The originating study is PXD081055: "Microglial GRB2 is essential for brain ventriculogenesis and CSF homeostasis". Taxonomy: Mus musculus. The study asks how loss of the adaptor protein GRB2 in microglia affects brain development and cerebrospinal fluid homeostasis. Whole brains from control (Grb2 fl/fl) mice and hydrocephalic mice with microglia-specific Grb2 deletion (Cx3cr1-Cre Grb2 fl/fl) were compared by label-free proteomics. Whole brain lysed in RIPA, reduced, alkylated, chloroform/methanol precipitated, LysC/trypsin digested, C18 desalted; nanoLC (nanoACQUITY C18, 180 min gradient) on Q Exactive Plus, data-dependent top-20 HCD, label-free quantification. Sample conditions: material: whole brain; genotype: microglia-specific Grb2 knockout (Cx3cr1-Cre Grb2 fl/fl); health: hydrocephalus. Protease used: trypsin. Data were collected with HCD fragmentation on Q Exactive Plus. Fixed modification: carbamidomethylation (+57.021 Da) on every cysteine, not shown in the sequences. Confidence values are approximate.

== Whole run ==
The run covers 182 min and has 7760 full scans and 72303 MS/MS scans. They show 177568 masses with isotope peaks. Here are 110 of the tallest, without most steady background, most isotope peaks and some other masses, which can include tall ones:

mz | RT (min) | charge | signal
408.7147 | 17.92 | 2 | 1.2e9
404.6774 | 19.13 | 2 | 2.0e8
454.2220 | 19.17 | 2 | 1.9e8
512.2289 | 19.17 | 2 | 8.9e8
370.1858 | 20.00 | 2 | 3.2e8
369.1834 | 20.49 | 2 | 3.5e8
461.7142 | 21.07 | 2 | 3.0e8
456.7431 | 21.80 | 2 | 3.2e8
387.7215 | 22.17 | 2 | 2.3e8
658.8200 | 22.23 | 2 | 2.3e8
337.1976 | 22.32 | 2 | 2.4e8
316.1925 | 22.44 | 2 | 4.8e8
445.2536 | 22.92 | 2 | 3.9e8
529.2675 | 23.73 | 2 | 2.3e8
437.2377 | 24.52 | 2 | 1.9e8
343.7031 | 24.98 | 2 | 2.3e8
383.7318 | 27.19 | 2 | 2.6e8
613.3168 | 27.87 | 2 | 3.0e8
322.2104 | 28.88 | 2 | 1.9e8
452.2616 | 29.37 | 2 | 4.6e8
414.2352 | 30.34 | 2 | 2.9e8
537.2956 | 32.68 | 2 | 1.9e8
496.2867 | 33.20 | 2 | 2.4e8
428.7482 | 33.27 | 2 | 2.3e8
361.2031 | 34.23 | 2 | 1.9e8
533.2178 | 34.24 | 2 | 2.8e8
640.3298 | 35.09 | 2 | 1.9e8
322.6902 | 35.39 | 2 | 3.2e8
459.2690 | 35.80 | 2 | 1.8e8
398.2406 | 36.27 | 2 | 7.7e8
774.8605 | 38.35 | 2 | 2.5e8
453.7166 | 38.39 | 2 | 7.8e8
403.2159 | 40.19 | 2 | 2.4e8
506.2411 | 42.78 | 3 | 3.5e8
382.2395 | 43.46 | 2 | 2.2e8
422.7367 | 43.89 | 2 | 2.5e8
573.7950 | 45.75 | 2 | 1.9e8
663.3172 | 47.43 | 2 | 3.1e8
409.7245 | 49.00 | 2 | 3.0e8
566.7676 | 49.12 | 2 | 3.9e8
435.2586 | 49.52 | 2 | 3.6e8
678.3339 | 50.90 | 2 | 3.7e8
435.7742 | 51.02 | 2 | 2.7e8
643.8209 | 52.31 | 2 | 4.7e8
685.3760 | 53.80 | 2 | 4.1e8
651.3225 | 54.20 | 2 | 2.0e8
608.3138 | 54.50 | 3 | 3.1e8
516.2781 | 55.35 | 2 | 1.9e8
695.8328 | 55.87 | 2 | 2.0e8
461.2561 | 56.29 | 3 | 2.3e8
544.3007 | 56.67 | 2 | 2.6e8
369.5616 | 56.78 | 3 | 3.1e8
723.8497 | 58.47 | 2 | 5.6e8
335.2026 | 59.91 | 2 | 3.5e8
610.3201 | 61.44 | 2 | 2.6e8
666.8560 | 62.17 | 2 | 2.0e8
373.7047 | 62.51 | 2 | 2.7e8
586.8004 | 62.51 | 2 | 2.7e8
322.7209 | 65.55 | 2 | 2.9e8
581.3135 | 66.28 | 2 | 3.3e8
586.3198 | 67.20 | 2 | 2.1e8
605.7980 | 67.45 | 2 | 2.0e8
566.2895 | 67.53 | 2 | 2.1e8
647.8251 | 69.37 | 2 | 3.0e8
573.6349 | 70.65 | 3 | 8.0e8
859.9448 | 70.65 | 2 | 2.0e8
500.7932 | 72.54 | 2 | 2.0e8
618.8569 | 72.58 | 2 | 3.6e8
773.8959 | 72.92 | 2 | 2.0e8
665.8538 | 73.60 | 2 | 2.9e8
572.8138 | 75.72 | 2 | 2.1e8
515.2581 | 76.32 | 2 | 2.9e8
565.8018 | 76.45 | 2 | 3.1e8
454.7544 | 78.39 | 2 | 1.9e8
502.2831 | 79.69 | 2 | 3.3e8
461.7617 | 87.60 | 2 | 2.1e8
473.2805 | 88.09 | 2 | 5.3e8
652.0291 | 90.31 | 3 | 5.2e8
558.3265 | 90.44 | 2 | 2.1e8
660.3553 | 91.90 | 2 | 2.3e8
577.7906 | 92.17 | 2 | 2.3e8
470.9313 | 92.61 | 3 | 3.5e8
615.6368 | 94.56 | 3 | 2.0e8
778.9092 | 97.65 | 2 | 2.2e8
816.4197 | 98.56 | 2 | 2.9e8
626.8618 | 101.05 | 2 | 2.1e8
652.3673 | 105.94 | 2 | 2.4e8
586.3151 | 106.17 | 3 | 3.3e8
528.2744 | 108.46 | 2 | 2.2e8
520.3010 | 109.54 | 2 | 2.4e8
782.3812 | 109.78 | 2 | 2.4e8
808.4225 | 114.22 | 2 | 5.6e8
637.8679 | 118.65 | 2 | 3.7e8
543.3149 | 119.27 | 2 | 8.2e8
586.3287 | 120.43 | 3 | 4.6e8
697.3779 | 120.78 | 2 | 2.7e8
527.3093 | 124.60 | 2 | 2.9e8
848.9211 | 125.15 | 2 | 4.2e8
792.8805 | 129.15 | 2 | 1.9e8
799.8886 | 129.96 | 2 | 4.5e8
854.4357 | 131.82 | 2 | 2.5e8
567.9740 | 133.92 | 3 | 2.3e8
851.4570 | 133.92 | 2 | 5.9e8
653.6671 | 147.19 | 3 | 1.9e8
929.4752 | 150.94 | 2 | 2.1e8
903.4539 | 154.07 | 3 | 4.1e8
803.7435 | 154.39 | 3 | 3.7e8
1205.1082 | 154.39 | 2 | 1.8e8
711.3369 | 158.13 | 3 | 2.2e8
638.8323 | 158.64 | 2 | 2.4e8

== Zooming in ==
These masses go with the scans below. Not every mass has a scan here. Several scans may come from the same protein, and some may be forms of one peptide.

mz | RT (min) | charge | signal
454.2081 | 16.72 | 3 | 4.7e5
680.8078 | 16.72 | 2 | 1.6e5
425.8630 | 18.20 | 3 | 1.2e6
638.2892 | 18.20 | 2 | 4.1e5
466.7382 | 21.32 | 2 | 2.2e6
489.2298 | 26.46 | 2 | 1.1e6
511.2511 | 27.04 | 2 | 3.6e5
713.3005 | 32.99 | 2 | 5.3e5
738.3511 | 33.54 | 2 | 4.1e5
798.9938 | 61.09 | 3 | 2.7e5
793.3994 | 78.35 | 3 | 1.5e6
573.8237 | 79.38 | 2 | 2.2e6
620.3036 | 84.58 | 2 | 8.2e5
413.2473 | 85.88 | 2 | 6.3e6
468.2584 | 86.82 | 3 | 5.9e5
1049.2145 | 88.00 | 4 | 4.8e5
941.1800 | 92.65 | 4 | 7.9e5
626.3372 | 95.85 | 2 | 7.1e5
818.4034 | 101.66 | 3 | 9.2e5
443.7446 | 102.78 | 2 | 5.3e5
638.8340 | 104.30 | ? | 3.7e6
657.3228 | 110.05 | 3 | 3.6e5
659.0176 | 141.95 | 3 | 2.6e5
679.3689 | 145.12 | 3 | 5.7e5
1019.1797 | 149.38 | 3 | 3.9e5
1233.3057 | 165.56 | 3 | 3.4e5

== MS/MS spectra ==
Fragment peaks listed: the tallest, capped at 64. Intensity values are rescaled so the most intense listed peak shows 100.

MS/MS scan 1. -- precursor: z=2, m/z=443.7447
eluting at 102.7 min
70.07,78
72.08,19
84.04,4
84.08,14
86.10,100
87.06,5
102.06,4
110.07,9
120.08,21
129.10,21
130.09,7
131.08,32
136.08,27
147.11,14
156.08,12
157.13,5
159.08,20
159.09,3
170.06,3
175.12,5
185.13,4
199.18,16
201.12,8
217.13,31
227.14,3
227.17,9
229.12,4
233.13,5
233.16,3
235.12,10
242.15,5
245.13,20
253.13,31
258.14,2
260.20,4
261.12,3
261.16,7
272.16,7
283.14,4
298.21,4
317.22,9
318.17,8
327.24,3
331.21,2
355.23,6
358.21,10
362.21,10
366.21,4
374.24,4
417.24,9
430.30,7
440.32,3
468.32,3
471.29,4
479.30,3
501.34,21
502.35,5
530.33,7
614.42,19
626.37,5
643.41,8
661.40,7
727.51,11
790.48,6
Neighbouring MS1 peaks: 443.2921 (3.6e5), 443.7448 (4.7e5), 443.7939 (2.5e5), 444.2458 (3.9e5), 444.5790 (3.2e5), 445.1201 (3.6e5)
Call: YPFILPH
Confidence: very likely
Source protein: Malignant T-cell-amplified sequence 1 (Mcts1, Q9DB27) (or a close relative)
Matched peaks: 86.10 = Imm-L/I, 70.07 = Imm-P, 253.13 = y2+, 217.13 = internal PF-CO, 136.08 = Imm-Y, 120.08 = Imm-F, 245.13 = internal PF, 199.18 = internal IL-CO, 156.08 = y1+, 235.12 = y2-H2O+, 362.21 = y6++, 358.21 = internal PFI, 227.17 = internal IL, 110.07 = Imm-H, 233.13 = a2+, 626.37 = y5+, 374.24 = internal FIL, 366.21 = y3+, 471.29 = internal PFIL, 479.30 = y4+, 261.12 = b2+

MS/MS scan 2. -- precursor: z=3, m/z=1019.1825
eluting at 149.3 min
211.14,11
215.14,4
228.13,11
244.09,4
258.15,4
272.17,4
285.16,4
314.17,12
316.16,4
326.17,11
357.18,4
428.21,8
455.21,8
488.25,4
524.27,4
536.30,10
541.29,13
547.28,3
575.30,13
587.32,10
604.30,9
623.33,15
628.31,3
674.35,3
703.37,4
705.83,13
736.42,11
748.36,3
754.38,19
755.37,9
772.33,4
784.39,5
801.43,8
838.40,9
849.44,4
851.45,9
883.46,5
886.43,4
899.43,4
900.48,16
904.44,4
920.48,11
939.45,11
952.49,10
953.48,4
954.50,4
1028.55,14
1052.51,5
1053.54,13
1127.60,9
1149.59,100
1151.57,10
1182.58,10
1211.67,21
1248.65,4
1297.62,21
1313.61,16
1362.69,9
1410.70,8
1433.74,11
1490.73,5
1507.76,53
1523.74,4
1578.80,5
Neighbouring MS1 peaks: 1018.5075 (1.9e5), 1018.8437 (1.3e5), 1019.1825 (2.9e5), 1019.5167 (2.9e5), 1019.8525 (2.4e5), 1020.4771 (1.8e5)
Call: VSFFFKPSEEDPLVANVPLTYQVEGSR
Confidence: very likely
Source protein: Phosphatidylinositol 3,4,5-trisphosphate-dependent Rac exchanger 2 protein (Prex2, Q3LAC4)
Matched peaks: 1149.59 = y10+, 1313.61 = b11+, 575.30 = y10++, 705.83 = b12++, 326.17 = internal DPL, 939.45 = y8+, 920.48 = y17-H2O++, 1433.74 = y13+, 1182.58 = b21-NH3++, 1362.69 = y12+, 838.40 = y7+, 455.21 = internal EDPL, 1052.51 = b9-NH3+, 1248.65 = y11+, 1523.74 = b13+, 316.16 = b3-H2O+, 904.44 = b16++, 357.18 = internal QVE, 285.16 = internal VAN, 628.31 = b5+, 547.28 = y5+

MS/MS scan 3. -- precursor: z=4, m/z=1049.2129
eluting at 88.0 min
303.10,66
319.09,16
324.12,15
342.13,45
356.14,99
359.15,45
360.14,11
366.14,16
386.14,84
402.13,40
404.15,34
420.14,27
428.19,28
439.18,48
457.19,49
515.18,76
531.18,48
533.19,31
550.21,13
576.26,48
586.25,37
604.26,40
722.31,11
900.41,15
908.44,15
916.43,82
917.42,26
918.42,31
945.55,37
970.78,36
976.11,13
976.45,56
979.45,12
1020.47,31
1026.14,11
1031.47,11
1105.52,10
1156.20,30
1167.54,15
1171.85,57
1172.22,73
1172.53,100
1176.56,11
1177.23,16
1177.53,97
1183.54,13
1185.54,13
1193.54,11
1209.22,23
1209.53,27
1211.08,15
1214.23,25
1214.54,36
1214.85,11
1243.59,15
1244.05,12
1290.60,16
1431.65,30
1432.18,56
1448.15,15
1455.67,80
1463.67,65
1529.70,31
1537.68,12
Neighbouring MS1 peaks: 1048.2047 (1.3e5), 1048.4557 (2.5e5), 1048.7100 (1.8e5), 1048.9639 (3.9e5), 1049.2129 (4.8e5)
Call: no confident match

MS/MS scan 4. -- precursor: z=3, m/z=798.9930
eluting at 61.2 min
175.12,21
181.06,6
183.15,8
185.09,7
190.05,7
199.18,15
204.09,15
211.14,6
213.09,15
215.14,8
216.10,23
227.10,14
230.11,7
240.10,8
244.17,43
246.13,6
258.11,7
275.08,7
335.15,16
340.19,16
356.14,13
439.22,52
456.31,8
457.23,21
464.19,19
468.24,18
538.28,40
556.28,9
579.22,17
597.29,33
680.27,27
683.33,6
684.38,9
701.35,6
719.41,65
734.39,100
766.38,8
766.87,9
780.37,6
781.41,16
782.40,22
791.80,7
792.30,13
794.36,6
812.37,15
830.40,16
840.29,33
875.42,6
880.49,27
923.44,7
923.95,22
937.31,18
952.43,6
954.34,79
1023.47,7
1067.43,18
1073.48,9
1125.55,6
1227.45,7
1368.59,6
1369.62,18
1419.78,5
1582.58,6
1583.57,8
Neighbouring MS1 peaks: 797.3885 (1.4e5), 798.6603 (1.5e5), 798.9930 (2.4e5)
Call: SQPLEQEPEECINCTDECR at M+1
Confidence: near certain
Source protein: Protocadherin 17 (Pcdh17, Q5HZI5)
Matched peaks: 954.34 = y7+, 840.29 = y6+, 680.27 = y5+, 216.10 = b2+, 175.12 = y1+, 464.19 = y3+, 468.24 = internal QPLE, 937.31 = y7-NH3+, 579.22 = y4+, 340.19 = internal PLE, 335.15 = y2+, 812.37 = b7+, 356.14 = internal EPE, 792.30 = y12++ M+1, 1583.57 = y12+ M+1, 791.80 = y12++, 1227.45 = y9+, 1582.58 = y12+, 683.33 = b6+, 794.36 = b7-H2O+

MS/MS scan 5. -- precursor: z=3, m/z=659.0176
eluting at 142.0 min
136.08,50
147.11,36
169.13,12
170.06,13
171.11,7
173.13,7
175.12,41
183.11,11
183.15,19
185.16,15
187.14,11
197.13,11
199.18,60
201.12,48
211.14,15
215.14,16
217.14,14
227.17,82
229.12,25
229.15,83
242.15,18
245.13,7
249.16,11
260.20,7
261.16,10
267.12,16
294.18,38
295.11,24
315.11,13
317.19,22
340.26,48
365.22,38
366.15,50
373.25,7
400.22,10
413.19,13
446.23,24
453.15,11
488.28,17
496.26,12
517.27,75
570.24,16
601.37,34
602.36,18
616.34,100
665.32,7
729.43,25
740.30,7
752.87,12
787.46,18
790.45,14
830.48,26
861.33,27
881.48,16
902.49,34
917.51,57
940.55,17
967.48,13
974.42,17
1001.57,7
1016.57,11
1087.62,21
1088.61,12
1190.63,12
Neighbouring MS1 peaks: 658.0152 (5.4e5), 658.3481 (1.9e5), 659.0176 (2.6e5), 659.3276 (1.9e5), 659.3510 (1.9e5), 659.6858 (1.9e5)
Call: IILMPGCSSVSTLVAEAAR
Confidence: near certain
Source protein: Gamma-aminobutyric acid type B receptor subunit 1 (Gabbr1, Q9WV18)
Matched peaks: 616.34 = y6+, 227.17 = b2+, 517.27 = y5+, 199.18 = a2+, 917.51 = y9+, 340.26 = b3+, 175.12 = y1+, 365.22 = y7++, 830.48 = y8+, 729.43 = y7+, 446.23 = y4+, 317.19 = y3+, 215.14 = internal TL, 217.14 = internal LM-CO, 315.11 = internal PGC, 752.87 = y15++, 1190.63 = y12+, 197.13 = internal TL-H2O, 1016.57 = y10+, 187.14 = internal TL-CO, 171.11 = internal VA, 245.13 = internal LM

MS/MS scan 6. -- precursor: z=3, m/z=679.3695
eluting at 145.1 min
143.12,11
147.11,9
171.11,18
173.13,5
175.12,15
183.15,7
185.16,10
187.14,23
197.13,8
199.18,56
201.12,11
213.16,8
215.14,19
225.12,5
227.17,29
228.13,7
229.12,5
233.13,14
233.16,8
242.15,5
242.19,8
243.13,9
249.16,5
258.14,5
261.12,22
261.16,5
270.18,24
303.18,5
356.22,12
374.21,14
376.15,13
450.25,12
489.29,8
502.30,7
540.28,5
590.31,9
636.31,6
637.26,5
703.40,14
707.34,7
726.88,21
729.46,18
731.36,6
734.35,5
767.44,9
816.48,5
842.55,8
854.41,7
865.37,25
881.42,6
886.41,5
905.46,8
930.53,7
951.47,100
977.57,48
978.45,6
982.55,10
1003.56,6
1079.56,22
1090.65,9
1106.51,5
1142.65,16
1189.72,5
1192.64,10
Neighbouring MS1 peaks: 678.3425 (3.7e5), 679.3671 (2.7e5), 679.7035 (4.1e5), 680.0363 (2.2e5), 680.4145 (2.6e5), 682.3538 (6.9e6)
Call: LLEIDPYLKPFAADFQR
Confidence: near certain
Source protein: 1,4-alpha-glucan-branching enzyme (Gbe1, Q9D6Y9)
Matched peaks: 951.47 = y8+, 199.18 = a2+, 227.17 = b2+, 1079.56 = y9+, 726.88 = y12++, 175.12 = y1+, 374.21 = internal PYL, 376.15 = internal DPY, 450.25 = y3+, 356.22 = b3+, 1192.64 = y10+, 905.46 = y15++, 854.41 = y7+, 707.34 = y6+, 502.30 = internal PYLK, 636.31 = y5+, 303.18 = y2+, 540.28 = y9++

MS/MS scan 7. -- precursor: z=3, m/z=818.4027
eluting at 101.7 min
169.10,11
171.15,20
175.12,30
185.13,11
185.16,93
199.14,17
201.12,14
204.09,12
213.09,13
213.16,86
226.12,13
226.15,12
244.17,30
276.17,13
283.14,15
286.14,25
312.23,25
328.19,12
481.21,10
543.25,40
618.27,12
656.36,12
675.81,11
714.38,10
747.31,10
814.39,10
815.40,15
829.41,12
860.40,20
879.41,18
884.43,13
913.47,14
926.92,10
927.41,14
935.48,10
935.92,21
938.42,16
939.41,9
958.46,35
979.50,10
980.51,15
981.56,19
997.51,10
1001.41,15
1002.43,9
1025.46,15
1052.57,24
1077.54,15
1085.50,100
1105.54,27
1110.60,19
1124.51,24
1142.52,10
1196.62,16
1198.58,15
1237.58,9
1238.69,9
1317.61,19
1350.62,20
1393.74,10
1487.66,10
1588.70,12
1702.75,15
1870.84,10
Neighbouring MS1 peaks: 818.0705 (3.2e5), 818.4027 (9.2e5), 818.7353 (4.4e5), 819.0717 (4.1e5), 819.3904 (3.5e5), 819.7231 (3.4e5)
Call: EEPKEDIDVSILPQLEHCSSK
Confidence: very likely
Source protein: Gamma-aminobutyric acid type B receptor subunit 1 (Gabbr1, Q9WV18)
Matched peaks: 1085.50 = y9+, 543.25 = y9++, 1124.51 = b10-H2O+, 860.40 = y7+, 938.42 = b8-H2O+, 1198.58 = y10+, 618.27 = y5+, 328.19 = internal IDV, 481.21 = y4+, 747.31 = y6+, 1142.52 = b10+, 1237.58 = b11-H2O+, 939.41 = b8-NH3+

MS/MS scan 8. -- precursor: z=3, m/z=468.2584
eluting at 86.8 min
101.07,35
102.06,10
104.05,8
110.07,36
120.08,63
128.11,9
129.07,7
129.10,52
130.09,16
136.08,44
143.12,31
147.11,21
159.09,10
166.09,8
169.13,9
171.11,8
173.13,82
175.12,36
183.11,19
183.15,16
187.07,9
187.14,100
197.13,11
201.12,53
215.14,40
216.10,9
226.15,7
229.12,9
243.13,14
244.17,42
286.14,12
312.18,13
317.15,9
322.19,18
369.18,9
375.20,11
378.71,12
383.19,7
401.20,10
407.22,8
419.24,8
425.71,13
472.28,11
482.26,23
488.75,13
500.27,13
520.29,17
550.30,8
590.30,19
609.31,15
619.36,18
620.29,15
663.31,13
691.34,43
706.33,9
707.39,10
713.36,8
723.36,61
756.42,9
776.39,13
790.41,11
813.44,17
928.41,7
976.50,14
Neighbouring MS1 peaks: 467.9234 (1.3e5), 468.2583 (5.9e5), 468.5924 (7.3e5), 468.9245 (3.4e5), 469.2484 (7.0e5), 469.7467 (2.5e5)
Call: TIEGVIVTSQMPK
Confidence: near certain
Source protein: AP-3 complex subunit mu-2 (Ap3m2, Q8R2R9)
Matched peaks: 187.14 = a2+, 129.10 = y1-H2O+, 691.34 = y6+, 244.17 = y2+, 215.14 = b2+, 101.07 = Imm-Q, 482.26 = b5-H2O+, 147.11 = y1+, 590.30 = y5+, 130.09 = y1-NH3+, 500.27 = b5+, 286.14 = internal EGV, 790.41 = y7+, 375.20 = y3+, 472.28 = a5+, 197.13 = b2-H2O+, 401.20 = b4+, 102.06 = Imm-E, 317.15 = internal TSQ, 104.05 = Imm-M, 226.15 = y2-H2O+, 383.19 = b4-H2O+

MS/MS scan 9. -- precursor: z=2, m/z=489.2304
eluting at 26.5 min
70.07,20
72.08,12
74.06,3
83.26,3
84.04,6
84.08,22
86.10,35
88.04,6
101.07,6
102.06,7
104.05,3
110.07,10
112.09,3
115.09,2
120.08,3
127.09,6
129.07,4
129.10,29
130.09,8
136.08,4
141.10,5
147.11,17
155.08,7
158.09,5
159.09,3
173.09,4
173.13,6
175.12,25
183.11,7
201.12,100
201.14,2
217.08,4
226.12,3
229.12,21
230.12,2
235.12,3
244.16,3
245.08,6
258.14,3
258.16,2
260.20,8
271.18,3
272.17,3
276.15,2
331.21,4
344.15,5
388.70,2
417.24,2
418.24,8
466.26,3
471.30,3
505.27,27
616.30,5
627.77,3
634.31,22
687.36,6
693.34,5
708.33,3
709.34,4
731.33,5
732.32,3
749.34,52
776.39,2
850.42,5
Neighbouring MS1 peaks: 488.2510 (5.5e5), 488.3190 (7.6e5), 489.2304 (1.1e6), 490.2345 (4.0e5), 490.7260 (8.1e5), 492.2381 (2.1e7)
Call: DLDESSGVR
Confidence: near certain
Source protein: E3 ubiquitin-protein ligase KCMF1 (Kcmf1, Q80UY2)
Matched peaks: 201.12 = a2+, 749.34 = y7+, 86.10 = Imm-L/I, 505.27 = y5+, 175.12 = y1+, 634.31 = y6+, 229.12 = b2+, 72.08 = Imm-V, 418.24 = y4+, 102.06 = Imm-E, 88.04 = a1+, 84.04 = Imm-E-H2O, 245.08 = internal DE, 344.15 = b3+, 731.33 = y7-H2O+, 158.09 = y1-NH3+, 616.30 = y6-H2O+, 217.08 = internal ES, 331.21 = y3+, 112.09 = Imm-R-NH3, 732.32 = y7-NH3+

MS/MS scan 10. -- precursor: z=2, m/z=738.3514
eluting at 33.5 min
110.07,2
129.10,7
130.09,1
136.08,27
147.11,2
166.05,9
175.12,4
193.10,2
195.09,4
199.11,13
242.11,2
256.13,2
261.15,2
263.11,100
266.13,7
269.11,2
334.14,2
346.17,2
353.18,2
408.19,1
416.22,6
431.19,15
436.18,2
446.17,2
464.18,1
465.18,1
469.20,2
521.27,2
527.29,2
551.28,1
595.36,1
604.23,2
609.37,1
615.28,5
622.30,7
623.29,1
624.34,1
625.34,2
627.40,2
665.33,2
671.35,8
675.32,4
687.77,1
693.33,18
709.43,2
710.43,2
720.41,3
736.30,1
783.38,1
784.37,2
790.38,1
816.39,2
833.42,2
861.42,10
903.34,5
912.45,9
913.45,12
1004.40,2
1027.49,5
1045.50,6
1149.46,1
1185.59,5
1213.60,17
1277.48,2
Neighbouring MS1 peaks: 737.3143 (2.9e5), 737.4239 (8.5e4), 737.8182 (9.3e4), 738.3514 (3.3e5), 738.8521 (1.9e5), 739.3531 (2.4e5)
Call: GHAPSTAAPAPSPAPM[Oxidation]
Confidence: near certain
Source protein: Transmembrane protein 163 (Tmem163, Q8C996)
Matched peaks: 263.11 = y2+, 693.33 = b8+, 1213.60 = b14+, 431.19 = y4+, 199.11 = y2-CH4SO+, 861.42 = b10+, 166.05 = y1+, 266.13 = b3+, 622.30 = b7+, 1045.50 = b12+, 615.28 = y6+, 1027.49 = b12-H2O+, 195.09 = b2+, 675.32 = b8-H2O+, 334.14 = y3+, 353.18 = internal PAPS, 110.07 = Imm-H, 521.27 = internal PAPSPA, 256.13 = internal APS, 790.38 = b9+, 783.38 = y8+

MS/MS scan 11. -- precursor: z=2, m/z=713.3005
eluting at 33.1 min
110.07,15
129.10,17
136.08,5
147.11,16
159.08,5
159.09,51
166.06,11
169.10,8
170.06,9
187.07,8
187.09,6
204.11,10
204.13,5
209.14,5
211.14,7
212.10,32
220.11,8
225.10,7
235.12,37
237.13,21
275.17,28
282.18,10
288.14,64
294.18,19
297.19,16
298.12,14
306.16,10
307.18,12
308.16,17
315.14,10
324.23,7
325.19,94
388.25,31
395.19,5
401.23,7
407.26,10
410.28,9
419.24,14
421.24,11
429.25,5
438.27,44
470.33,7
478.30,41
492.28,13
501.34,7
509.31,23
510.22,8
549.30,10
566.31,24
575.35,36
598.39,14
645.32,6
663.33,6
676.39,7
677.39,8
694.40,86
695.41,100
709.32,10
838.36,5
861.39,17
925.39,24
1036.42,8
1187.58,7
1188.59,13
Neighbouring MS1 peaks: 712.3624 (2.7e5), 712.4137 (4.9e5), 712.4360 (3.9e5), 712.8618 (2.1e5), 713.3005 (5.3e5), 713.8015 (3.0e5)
Call: GEWQSEAQDTM[Oxidation]K
Confidence: very likely
Source protein: Gamma-aminobutyric acid type B receptor subunit 1 (Gabbr1, Q9WV18)
Matched peaks: 159.09 = Imm-W, 925.39 = y8+, 129.10 = y1-H2O+, 861.39 = y8-CH4SO+, 147.11 = y1+, 709.32 = y6+, 187.07 = b2+, 510.22 = y4+, 1036.42 = y9-NH3+, 645.32 = y6-CH4SO+, 159.08 = a2+, 838.36 = y7+, 395.19 = y3+

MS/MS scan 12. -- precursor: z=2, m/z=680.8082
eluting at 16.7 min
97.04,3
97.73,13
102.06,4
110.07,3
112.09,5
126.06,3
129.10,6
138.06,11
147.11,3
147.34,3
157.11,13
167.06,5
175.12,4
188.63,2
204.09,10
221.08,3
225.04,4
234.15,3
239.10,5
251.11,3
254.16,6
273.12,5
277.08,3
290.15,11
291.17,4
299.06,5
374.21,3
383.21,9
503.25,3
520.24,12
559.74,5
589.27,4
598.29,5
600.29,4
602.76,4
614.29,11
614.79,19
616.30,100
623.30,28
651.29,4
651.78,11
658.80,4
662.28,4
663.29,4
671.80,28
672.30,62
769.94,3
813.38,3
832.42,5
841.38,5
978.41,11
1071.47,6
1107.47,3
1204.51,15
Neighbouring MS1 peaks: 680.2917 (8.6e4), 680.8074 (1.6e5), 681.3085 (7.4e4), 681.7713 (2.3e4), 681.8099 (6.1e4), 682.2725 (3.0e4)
Call: RPEGASNETERD
Confidence: near certain
Source protein: Peroxisomal membrane protein PEX14 (Pex14, Q9R0A0)
Matched peaks: 672.30 = precursor-NH3++, 671.80 = precursor-H2O++, 1204.51 = y11+, 520.24 = y4+, 290.15 = y2+, 978.41 = y9+, 614.29 = b11++, 383.21 = b3+, 254.16 = b2+, 1071.47 = b10+, 112.09 = Imm-R-NH3, 841.38 = b8+, 598.29 = b6+, 273.12 = y2-NH3+, 602.76 = y11++, 102.06 = Imm-E, 1107.47 = y10+

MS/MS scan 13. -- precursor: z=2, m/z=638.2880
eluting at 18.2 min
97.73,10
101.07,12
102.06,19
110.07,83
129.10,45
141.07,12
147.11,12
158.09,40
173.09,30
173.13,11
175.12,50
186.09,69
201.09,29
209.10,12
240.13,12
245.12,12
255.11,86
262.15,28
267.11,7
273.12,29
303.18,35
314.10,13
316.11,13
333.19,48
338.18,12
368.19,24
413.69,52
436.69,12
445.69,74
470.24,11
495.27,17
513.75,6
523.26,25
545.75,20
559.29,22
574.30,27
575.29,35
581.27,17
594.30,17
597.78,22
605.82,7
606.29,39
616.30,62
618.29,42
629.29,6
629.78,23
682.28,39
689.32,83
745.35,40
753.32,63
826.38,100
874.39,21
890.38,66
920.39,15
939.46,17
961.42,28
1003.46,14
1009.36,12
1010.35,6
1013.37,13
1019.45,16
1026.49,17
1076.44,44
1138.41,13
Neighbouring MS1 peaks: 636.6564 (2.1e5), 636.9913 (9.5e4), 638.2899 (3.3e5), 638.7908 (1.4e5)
Call: NASIHASM[Oxidation]DSAR
Confidence: near certain
Source protein: Phospholipid phosphatase-related protein type 4 (Plppr4, Q7TME0)
Matched peaks: 826.38 = y8-CH4SO+, 255.11 = b3-H2O+, 110.07 = Imm-H, 689.32 = y7-CH4SO+, 445.69 = y8++, 186.09 = b2+, 890.38 = y8+, 753.32 = y7+, 413.69 = y8-CH4SO++, 175.12 = y1+, 333.19 = y3+, 618.29 = y6-CH4SO+, 158.09 = a2+, 606.29 = precursor-CH4SO++, 682.28 = y6+, 273.12 = b3+, 523.26 = b5+, 368.19 = b4-H2O+, 629.78 = precursor-NH3++, 545.75 = y10++, 939.46 = y9-CH4SO+, 495.27 = a5+, 594.30 = b6+, 1026.49 = y10-CH4SO+, 581.27 = y11++, 1003.46 = y9+, 209.10 = internal HA, 436.69 = y8-H2O++, 245.12 = a3+, 338.18 = internal SIH, 629.29 = precursor-H2O++, 513.75 = y10-CH4SO++

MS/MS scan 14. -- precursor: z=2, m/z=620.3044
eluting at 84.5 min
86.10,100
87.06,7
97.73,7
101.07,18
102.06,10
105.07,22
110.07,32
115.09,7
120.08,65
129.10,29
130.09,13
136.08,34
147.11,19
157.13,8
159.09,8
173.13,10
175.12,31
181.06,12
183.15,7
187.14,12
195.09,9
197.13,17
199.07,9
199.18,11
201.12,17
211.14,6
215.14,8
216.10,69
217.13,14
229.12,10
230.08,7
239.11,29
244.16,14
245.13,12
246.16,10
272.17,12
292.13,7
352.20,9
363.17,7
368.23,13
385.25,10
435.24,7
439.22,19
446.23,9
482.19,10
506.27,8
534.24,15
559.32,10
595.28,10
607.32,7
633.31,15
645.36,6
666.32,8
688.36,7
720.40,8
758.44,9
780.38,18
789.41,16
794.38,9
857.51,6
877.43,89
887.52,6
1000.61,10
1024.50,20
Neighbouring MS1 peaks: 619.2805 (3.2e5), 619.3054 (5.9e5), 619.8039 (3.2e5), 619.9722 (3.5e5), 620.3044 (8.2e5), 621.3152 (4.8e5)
Call: SQFPFVCQAR
Confidence: very likely
Source protein: Gamma-aminobutyric acid type B receptor subunit 1 (Gabbr1, Q9WV18)
Matched peaks: 877.43 = y7+, 216.10 = b2+, 120.08 = Imm-F, 175.12 = y1+, 1024.50 = y8+, 439.22 = y7++, 101.07 = Imm-Q, 780.38 = y6+, 534.24 = y4+, 633.31 = y5+, 246.16 = y2+, 199.07 = b2-NH3+, 363.17 = b3+

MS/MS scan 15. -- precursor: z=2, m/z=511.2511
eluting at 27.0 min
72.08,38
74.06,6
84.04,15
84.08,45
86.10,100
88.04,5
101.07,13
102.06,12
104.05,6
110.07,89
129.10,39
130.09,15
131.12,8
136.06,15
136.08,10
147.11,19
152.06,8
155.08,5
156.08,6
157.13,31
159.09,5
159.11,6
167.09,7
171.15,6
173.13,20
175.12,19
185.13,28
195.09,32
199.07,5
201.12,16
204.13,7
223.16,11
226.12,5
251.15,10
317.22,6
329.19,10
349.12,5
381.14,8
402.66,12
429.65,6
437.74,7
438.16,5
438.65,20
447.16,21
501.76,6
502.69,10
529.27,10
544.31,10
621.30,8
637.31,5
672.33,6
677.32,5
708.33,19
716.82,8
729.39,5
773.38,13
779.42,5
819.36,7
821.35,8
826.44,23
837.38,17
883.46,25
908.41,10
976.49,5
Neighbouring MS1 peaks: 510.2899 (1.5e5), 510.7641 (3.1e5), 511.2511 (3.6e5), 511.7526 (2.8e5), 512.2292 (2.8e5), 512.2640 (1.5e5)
Call: LAESGSCLGK
Confidence: near certain
Source protein: FAD synthase (Flad1, Q8R123)
Matched peaks: 86.10 = Imm-L/I, 84.08 = Imm-K-NH3, 129.10 = y1-H2O+, 157.13 = a2+, 185.13 = b2+, 147.11 = y1+, 708.33 = y7+, 837.38 = y8+, 130.09 = y1-NH3+, 84.04 = Imm-E-H2O, 102.06 = Imm-E, 908.41 = y9+, 621.30 = y6+, 204.13 = y2+, 819.36 = y8-H2O+, 317.22 = y3+

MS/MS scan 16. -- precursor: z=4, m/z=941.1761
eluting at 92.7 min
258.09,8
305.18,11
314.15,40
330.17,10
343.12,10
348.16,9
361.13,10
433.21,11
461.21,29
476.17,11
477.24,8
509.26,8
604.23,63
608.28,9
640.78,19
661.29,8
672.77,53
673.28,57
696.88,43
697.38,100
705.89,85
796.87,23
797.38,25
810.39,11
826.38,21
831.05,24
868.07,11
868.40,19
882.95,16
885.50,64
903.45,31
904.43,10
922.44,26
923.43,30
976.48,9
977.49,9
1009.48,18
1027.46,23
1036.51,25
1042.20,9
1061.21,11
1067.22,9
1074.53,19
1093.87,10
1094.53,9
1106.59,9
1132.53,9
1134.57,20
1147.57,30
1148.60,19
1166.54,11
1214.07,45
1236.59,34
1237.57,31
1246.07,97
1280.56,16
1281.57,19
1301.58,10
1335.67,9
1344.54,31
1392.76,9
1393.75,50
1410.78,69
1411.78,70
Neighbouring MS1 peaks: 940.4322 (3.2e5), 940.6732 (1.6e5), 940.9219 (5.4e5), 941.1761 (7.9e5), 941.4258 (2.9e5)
Call: no confident match

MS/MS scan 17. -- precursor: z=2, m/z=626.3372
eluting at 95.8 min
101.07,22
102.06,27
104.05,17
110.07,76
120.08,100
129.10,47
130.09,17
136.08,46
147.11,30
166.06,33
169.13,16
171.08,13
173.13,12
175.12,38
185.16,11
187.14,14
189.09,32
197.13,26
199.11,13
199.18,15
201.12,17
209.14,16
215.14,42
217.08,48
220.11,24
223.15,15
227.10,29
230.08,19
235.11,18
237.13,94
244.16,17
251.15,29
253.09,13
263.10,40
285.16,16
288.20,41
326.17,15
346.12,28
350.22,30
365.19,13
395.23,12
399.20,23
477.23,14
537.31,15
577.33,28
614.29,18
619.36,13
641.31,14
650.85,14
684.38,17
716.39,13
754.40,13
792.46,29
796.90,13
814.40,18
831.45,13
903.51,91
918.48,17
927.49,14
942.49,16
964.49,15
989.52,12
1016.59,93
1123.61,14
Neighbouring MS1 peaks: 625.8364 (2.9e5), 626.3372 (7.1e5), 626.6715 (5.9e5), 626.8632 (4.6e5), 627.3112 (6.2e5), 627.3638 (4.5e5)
Call: SEEIGVQIFTK at M+1
Confidence: near certain
Source protein: Transforming growth factor-beta receptor-associated protein 1 (Tgfbrap1, Q3UR70)
Matched peaks: 120.08 = Imm-F, 1016.59 = y9-H2O+, 217.08 = b2+, 129.10 = y1-H2O+, 189.09 = a2+, 147.11 = y1+, 792.46 = y7+, 346.12 = b3+, 102.06 = Imm-E, 101.07 = Imm-Q, 130.09 = y1-NH3+, 285.16 = internal GVQ, 619.36 = y5-NH3+, 395.23 = y3+

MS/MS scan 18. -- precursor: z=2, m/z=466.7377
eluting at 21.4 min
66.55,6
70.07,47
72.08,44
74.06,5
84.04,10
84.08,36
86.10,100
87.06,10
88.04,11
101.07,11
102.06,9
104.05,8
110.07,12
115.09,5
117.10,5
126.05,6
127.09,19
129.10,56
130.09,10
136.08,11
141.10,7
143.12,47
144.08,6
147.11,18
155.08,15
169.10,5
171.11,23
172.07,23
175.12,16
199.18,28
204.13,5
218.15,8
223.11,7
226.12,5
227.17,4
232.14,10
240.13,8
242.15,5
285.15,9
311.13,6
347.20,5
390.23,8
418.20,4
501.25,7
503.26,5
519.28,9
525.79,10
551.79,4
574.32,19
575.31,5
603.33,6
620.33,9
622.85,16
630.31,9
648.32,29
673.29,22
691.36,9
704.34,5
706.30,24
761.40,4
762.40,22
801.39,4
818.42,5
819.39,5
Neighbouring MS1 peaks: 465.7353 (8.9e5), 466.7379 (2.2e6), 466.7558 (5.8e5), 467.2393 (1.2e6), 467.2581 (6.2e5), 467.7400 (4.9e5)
Call: NGIEETAAK
Confidence: near certain
Source protein: Estradiol 17-beta-dehydrogenase 11 (Hsd17b11, Q9EQ06)
Matched peaks: 86.10 = Imm-L/I, 129.10 = y1-H2O+, 84.08 = Imm-K-NH3, 648.32 = y6+, 172.07 = b2+, 147.11 = y1+, 130.09 = y1-NH3+, 84.04 = Imm-E-H2O, 87.06 = a1+, 102.06 = Imm-E, 630.31 = y6-H2O+, 519.28 = y5+, 285.15 = b3+, 390.23 = y4+, 218.15 = y2+, 144.08 = a2+, 818.42 = y8+, 74.06 = Imm-T, 761.40 = y7+

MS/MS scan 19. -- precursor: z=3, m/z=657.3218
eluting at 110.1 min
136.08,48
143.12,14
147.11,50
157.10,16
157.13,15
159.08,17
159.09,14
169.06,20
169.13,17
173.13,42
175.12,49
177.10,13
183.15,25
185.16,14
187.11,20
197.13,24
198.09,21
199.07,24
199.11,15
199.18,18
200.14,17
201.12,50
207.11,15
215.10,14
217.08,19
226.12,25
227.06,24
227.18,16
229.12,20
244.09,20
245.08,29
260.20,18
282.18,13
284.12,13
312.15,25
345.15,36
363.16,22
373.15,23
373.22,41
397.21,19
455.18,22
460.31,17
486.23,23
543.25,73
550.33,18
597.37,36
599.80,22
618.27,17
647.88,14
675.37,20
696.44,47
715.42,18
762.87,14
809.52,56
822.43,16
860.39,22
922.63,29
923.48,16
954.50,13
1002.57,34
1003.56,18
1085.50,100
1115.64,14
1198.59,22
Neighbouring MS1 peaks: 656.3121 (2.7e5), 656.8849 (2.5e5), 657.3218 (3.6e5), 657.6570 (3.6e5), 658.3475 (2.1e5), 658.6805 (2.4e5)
Against scan 7, this peptide measures about 483.24 Da lighter. Shared peaks include scan 7's y5+, y7+, y9+, y9++ and y10+.
Call: EDIDVSILPQLEHCSSK
Confidence: very likely
Source protein: Gamma-aminobutyric acid type B receptor subunit 1 (Gabbr1, Q9WV18)
Matched peaks: 1085.50 = y9+, 543.25 = y9++, 147.11 = y1+, 245.08 = b2+, 227.06 = b2-H2O+, 860.39 = y7+, 1198.59 = y10+, 455.18 = b4-H2O+, 599.80 = y10++, 217.08 = a2+, 618.27 = y5+
Another precursor seems to contribute: EGGFLLVHTVLK, charge 2, m/z 656.89; its peaks: 244.09 = b3+, 260.20 = y2+, 460.31 = y4+, 597.37 = y5+, 696.44 = y6+, 809.52 = y7+, 954.50 = b9+

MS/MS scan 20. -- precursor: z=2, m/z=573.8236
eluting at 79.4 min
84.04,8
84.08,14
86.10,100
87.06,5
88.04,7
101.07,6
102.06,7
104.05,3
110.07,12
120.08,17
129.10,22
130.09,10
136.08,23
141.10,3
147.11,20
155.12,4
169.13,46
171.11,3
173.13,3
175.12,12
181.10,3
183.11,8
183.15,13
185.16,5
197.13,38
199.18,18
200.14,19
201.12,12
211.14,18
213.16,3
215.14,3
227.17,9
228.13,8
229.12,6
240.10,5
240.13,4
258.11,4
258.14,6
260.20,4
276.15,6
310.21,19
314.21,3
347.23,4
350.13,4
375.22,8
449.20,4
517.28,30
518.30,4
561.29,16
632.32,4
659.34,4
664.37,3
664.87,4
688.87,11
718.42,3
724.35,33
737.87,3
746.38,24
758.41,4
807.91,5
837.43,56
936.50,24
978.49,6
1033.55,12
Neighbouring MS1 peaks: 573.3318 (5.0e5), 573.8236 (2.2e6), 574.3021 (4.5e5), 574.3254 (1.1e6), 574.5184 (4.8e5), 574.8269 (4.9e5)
Call: IPVLYGEVEK
Confidence: near certain
Source protein: Methionine adenosyltransferase 2 subunit beta (Mat2b, Q99LB6)
Matched peaks: 86.10 = Imm-L/I, 837.43 = y7+, 169.13 = internal PV-CO, 197.13 = internal PV, 724.35 = y6+, 517.28 = y9++, 936.50 = y8+, 136.08 = Imm-Y, 129.10 = y1-H2O+, 147.11 = y1+, 310.21 = b3+, 211.14 = b2+, 561.29 = y5+, 84.08 = Imm-K-NH3, 183.15 = a2+, 1033.55 = y9+, 201.12 = internal EV-CO, 130.09 = y1-NH3+, 84.04 = Imm-E-H2O, 375.22 = y3+, 102.06 = Imm-E, 258.14 = y2-H2O+, 276.15 = y2+, 229.12 = internal EV, 185.16 = internal VL-CO, 659.34 = internal PVLYGE, 350.13 = internal YGE, 449.20 = internal YGEV, 213.16 = internal VL

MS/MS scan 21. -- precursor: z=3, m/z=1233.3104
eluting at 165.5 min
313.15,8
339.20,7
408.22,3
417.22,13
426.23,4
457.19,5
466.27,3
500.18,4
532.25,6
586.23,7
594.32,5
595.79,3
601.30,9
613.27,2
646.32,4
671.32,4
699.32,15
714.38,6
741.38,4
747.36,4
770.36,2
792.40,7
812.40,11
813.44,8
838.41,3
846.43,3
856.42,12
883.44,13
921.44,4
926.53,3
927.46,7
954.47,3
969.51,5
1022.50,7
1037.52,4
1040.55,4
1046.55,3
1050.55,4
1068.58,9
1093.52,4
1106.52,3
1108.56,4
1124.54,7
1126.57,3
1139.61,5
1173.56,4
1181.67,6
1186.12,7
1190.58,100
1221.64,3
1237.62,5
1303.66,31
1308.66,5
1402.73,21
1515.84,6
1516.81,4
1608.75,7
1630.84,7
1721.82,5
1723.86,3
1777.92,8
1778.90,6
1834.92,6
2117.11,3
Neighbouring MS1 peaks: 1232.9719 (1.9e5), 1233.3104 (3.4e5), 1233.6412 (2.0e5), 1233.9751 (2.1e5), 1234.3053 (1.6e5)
Call: ATASIPETEELIAPGTPIQFDIVLPATEFLDQNR at M+1
Confidence: very likely
Source protein: DCC-interacting protein 13-beta (Appl2, Q8K3G9)
Matched peaks: 1190.58 = y10+, 1303.66 = y11+, 1402.73 = y12+, 699.32 = internal PETEEL, 417.22 = y3+, 601.30 = internal PIQFD, 1777.92 = y15+, 313.15 = b4-H2O+, 339.20 = internal PIQ, 1022.50 = y8+, 1124.54 = b11-H2O+, 1630.84 = y14+, 792.40 = y6+, 1186.12 = y21++, 714.38 = internal PIQFDI, 1515.84 = y13+, 532.25 = y4+, 1308.66 = b13-H2O+, 457.19 = internal PETE, 1237.62 = b12-H2O+, 594.32 = internal PGTPIQ, 1093.52 = y9+, 426.23 = b5-H2O+, 1173.56 = y10-NH3+, 921.44 = y7+, 595.79 = y10++, 1221.64 = y22++, 466.27 = internal PGTPI

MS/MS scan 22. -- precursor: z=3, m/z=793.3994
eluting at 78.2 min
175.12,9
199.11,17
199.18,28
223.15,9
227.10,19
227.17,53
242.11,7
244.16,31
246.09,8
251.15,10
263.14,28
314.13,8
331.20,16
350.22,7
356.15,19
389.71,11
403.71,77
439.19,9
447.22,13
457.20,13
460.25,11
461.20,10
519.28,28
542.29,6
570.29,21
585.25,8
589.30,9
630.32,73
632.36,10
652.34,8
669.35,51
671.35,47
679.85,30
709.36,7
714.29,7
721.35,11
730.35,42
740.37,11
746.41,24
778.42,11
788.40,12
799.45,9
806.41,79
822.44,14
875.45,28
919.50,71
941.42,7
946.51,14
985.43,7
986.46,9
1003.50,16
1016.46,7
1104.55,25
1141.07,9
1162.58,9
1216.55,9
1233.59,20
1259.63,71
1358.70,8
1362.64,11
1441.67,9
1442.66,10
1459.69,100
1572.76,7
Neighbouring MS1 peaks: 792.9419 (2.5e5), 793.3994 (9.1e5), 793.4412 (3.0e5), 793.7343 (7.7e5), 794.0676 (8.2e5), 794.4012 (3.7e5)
Call: PGSSQLVHIPEETQENISTSPK
Confidence: near certain
Source protein: Phospholipid phosphatase-related protein type 4 (Plppr4, Q7TME0)
Matched peaks: 1459.69 = y13+, 806.41 = b8+, 403.71 = b8++, 919.50 = b9+, 669.35 = b7+, 730.35 = y13++, 244.16 = y2+, 875.45 = y8+, 519.28 = y5+, 1104.55 = y10+, 746.41 = y7+, 570.29 = b6+, 1233.59 = y11+, 227.10 = internal PE, 356.15 = internal PEE, 199.11 = internal PE-CO, 1003.50 = y9+, 331.20 = y3+, 457.20 = b5+, 788.40 = b8-H2O+, 1362.64 = y12+, 460.25 = b9++, 778.42 = a8+, 721.35 = y13-H2O++, 1442.66 = y13-NH3+, 632.36 = y6+, 251.15 = internal HI, 223.15 = internal HI-CO, 1441.67 = y13-H2O+, 1141.07 = y21++, 585.25 = internal PEETQ, 350.22 = internal LVH, 242.11 = b3+, 714.29 = internal PEETQE, 1572.76 = y14+, 542.29 = a6+

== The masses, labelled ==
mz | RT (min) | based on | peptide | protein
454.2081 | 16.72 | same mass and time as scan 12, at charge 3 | RPEGASNETERD | Pex14
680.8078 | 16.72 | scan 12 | RPEGASNETERD | Pex14
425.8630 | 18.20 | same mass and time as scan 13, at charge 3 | NASIHASM[Oxidation]DSAR | Plppr4
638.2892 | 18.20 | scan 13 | NASIHASM[Oxidation]DSAR | Plppr4
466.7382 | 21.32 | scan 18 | NGIEETAAK | Hsd17b11
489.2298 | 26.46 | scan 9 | DLDESSGVR | Kcmf1
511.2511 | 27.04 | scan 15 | LAESGSCLGK | Flad1
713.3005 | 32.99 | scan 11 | GEWQSEAQDTM[Oxidation]K | Gabbr1
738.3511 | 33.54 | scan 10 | GHAPSTAAPAPSPAPM[Oxidation] | Tmem163
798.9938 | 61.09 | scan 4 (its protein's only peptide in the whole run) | SQPLEQEPEECINCTDECR at M+1 | Pcdh17 (rests on one peptide)
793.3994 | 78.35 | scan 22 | PGSSQLVHIPEETQENISTSPK | Plppr4
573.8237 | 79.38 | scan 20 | IPVLYGEVEK | Mat2b
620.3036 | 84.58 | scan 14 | SQFPFVCQAR | Gabbr1
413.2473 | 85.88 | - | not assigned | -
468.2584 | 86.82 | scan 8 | TIEGVIVTSQMPK | Ap3m2
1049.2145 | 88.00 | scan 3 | not assigned | -
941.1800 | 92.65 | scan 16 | not assigned | -
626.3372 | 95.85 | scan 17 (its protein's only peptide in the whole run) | SEEIGVQIFTK at M+1 | Tgfbrap1 (rests on one peptide)
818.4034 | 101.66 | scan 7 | EEPKEDIDVSILPQLEHCSSK | Gabbr1
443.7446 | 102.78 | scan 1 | YPFILPH | Mcts1 (or a close relative)
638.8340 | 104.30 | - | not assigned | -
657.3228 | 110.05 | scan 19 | EDIDVSILPQLEHCSSK | Gabbr1
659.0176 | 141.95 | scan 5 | IILMPGCSSVSTLVAEAAR | Gabbr1
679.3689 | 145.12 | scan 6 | LLEIDPYLKPFAADFQR | Gbe1
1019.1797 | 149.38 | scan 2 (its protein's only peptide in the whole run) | VSFFFKPSEEDPLVANVPLTYQVEGSR | Prex2 (rests on one peptide)
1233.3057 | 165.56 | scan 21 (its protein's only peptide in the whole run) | ATASIPETEELIAPGTPIQFDIVLPATEFLDQNR at M+1 | Appl2 (rests on one peptide)

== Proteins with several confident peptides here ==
- Scans 5, 7, 11, 14 and 19: 5 peptides of Gamma-aminobutyric acid type B receptor subunit 1 (Gabbr1, Q9WV18). These scans cover residues 239-257, 656-665, 743-763 and 863-874 of its 960 residues.
- Scans 13 and 22: 2 peptides of Phospholipid phosphatase-related protein type 4 (Plppr4, Q7TME0). These scans cover residues 433-444 and 530-551 of its 766 residues.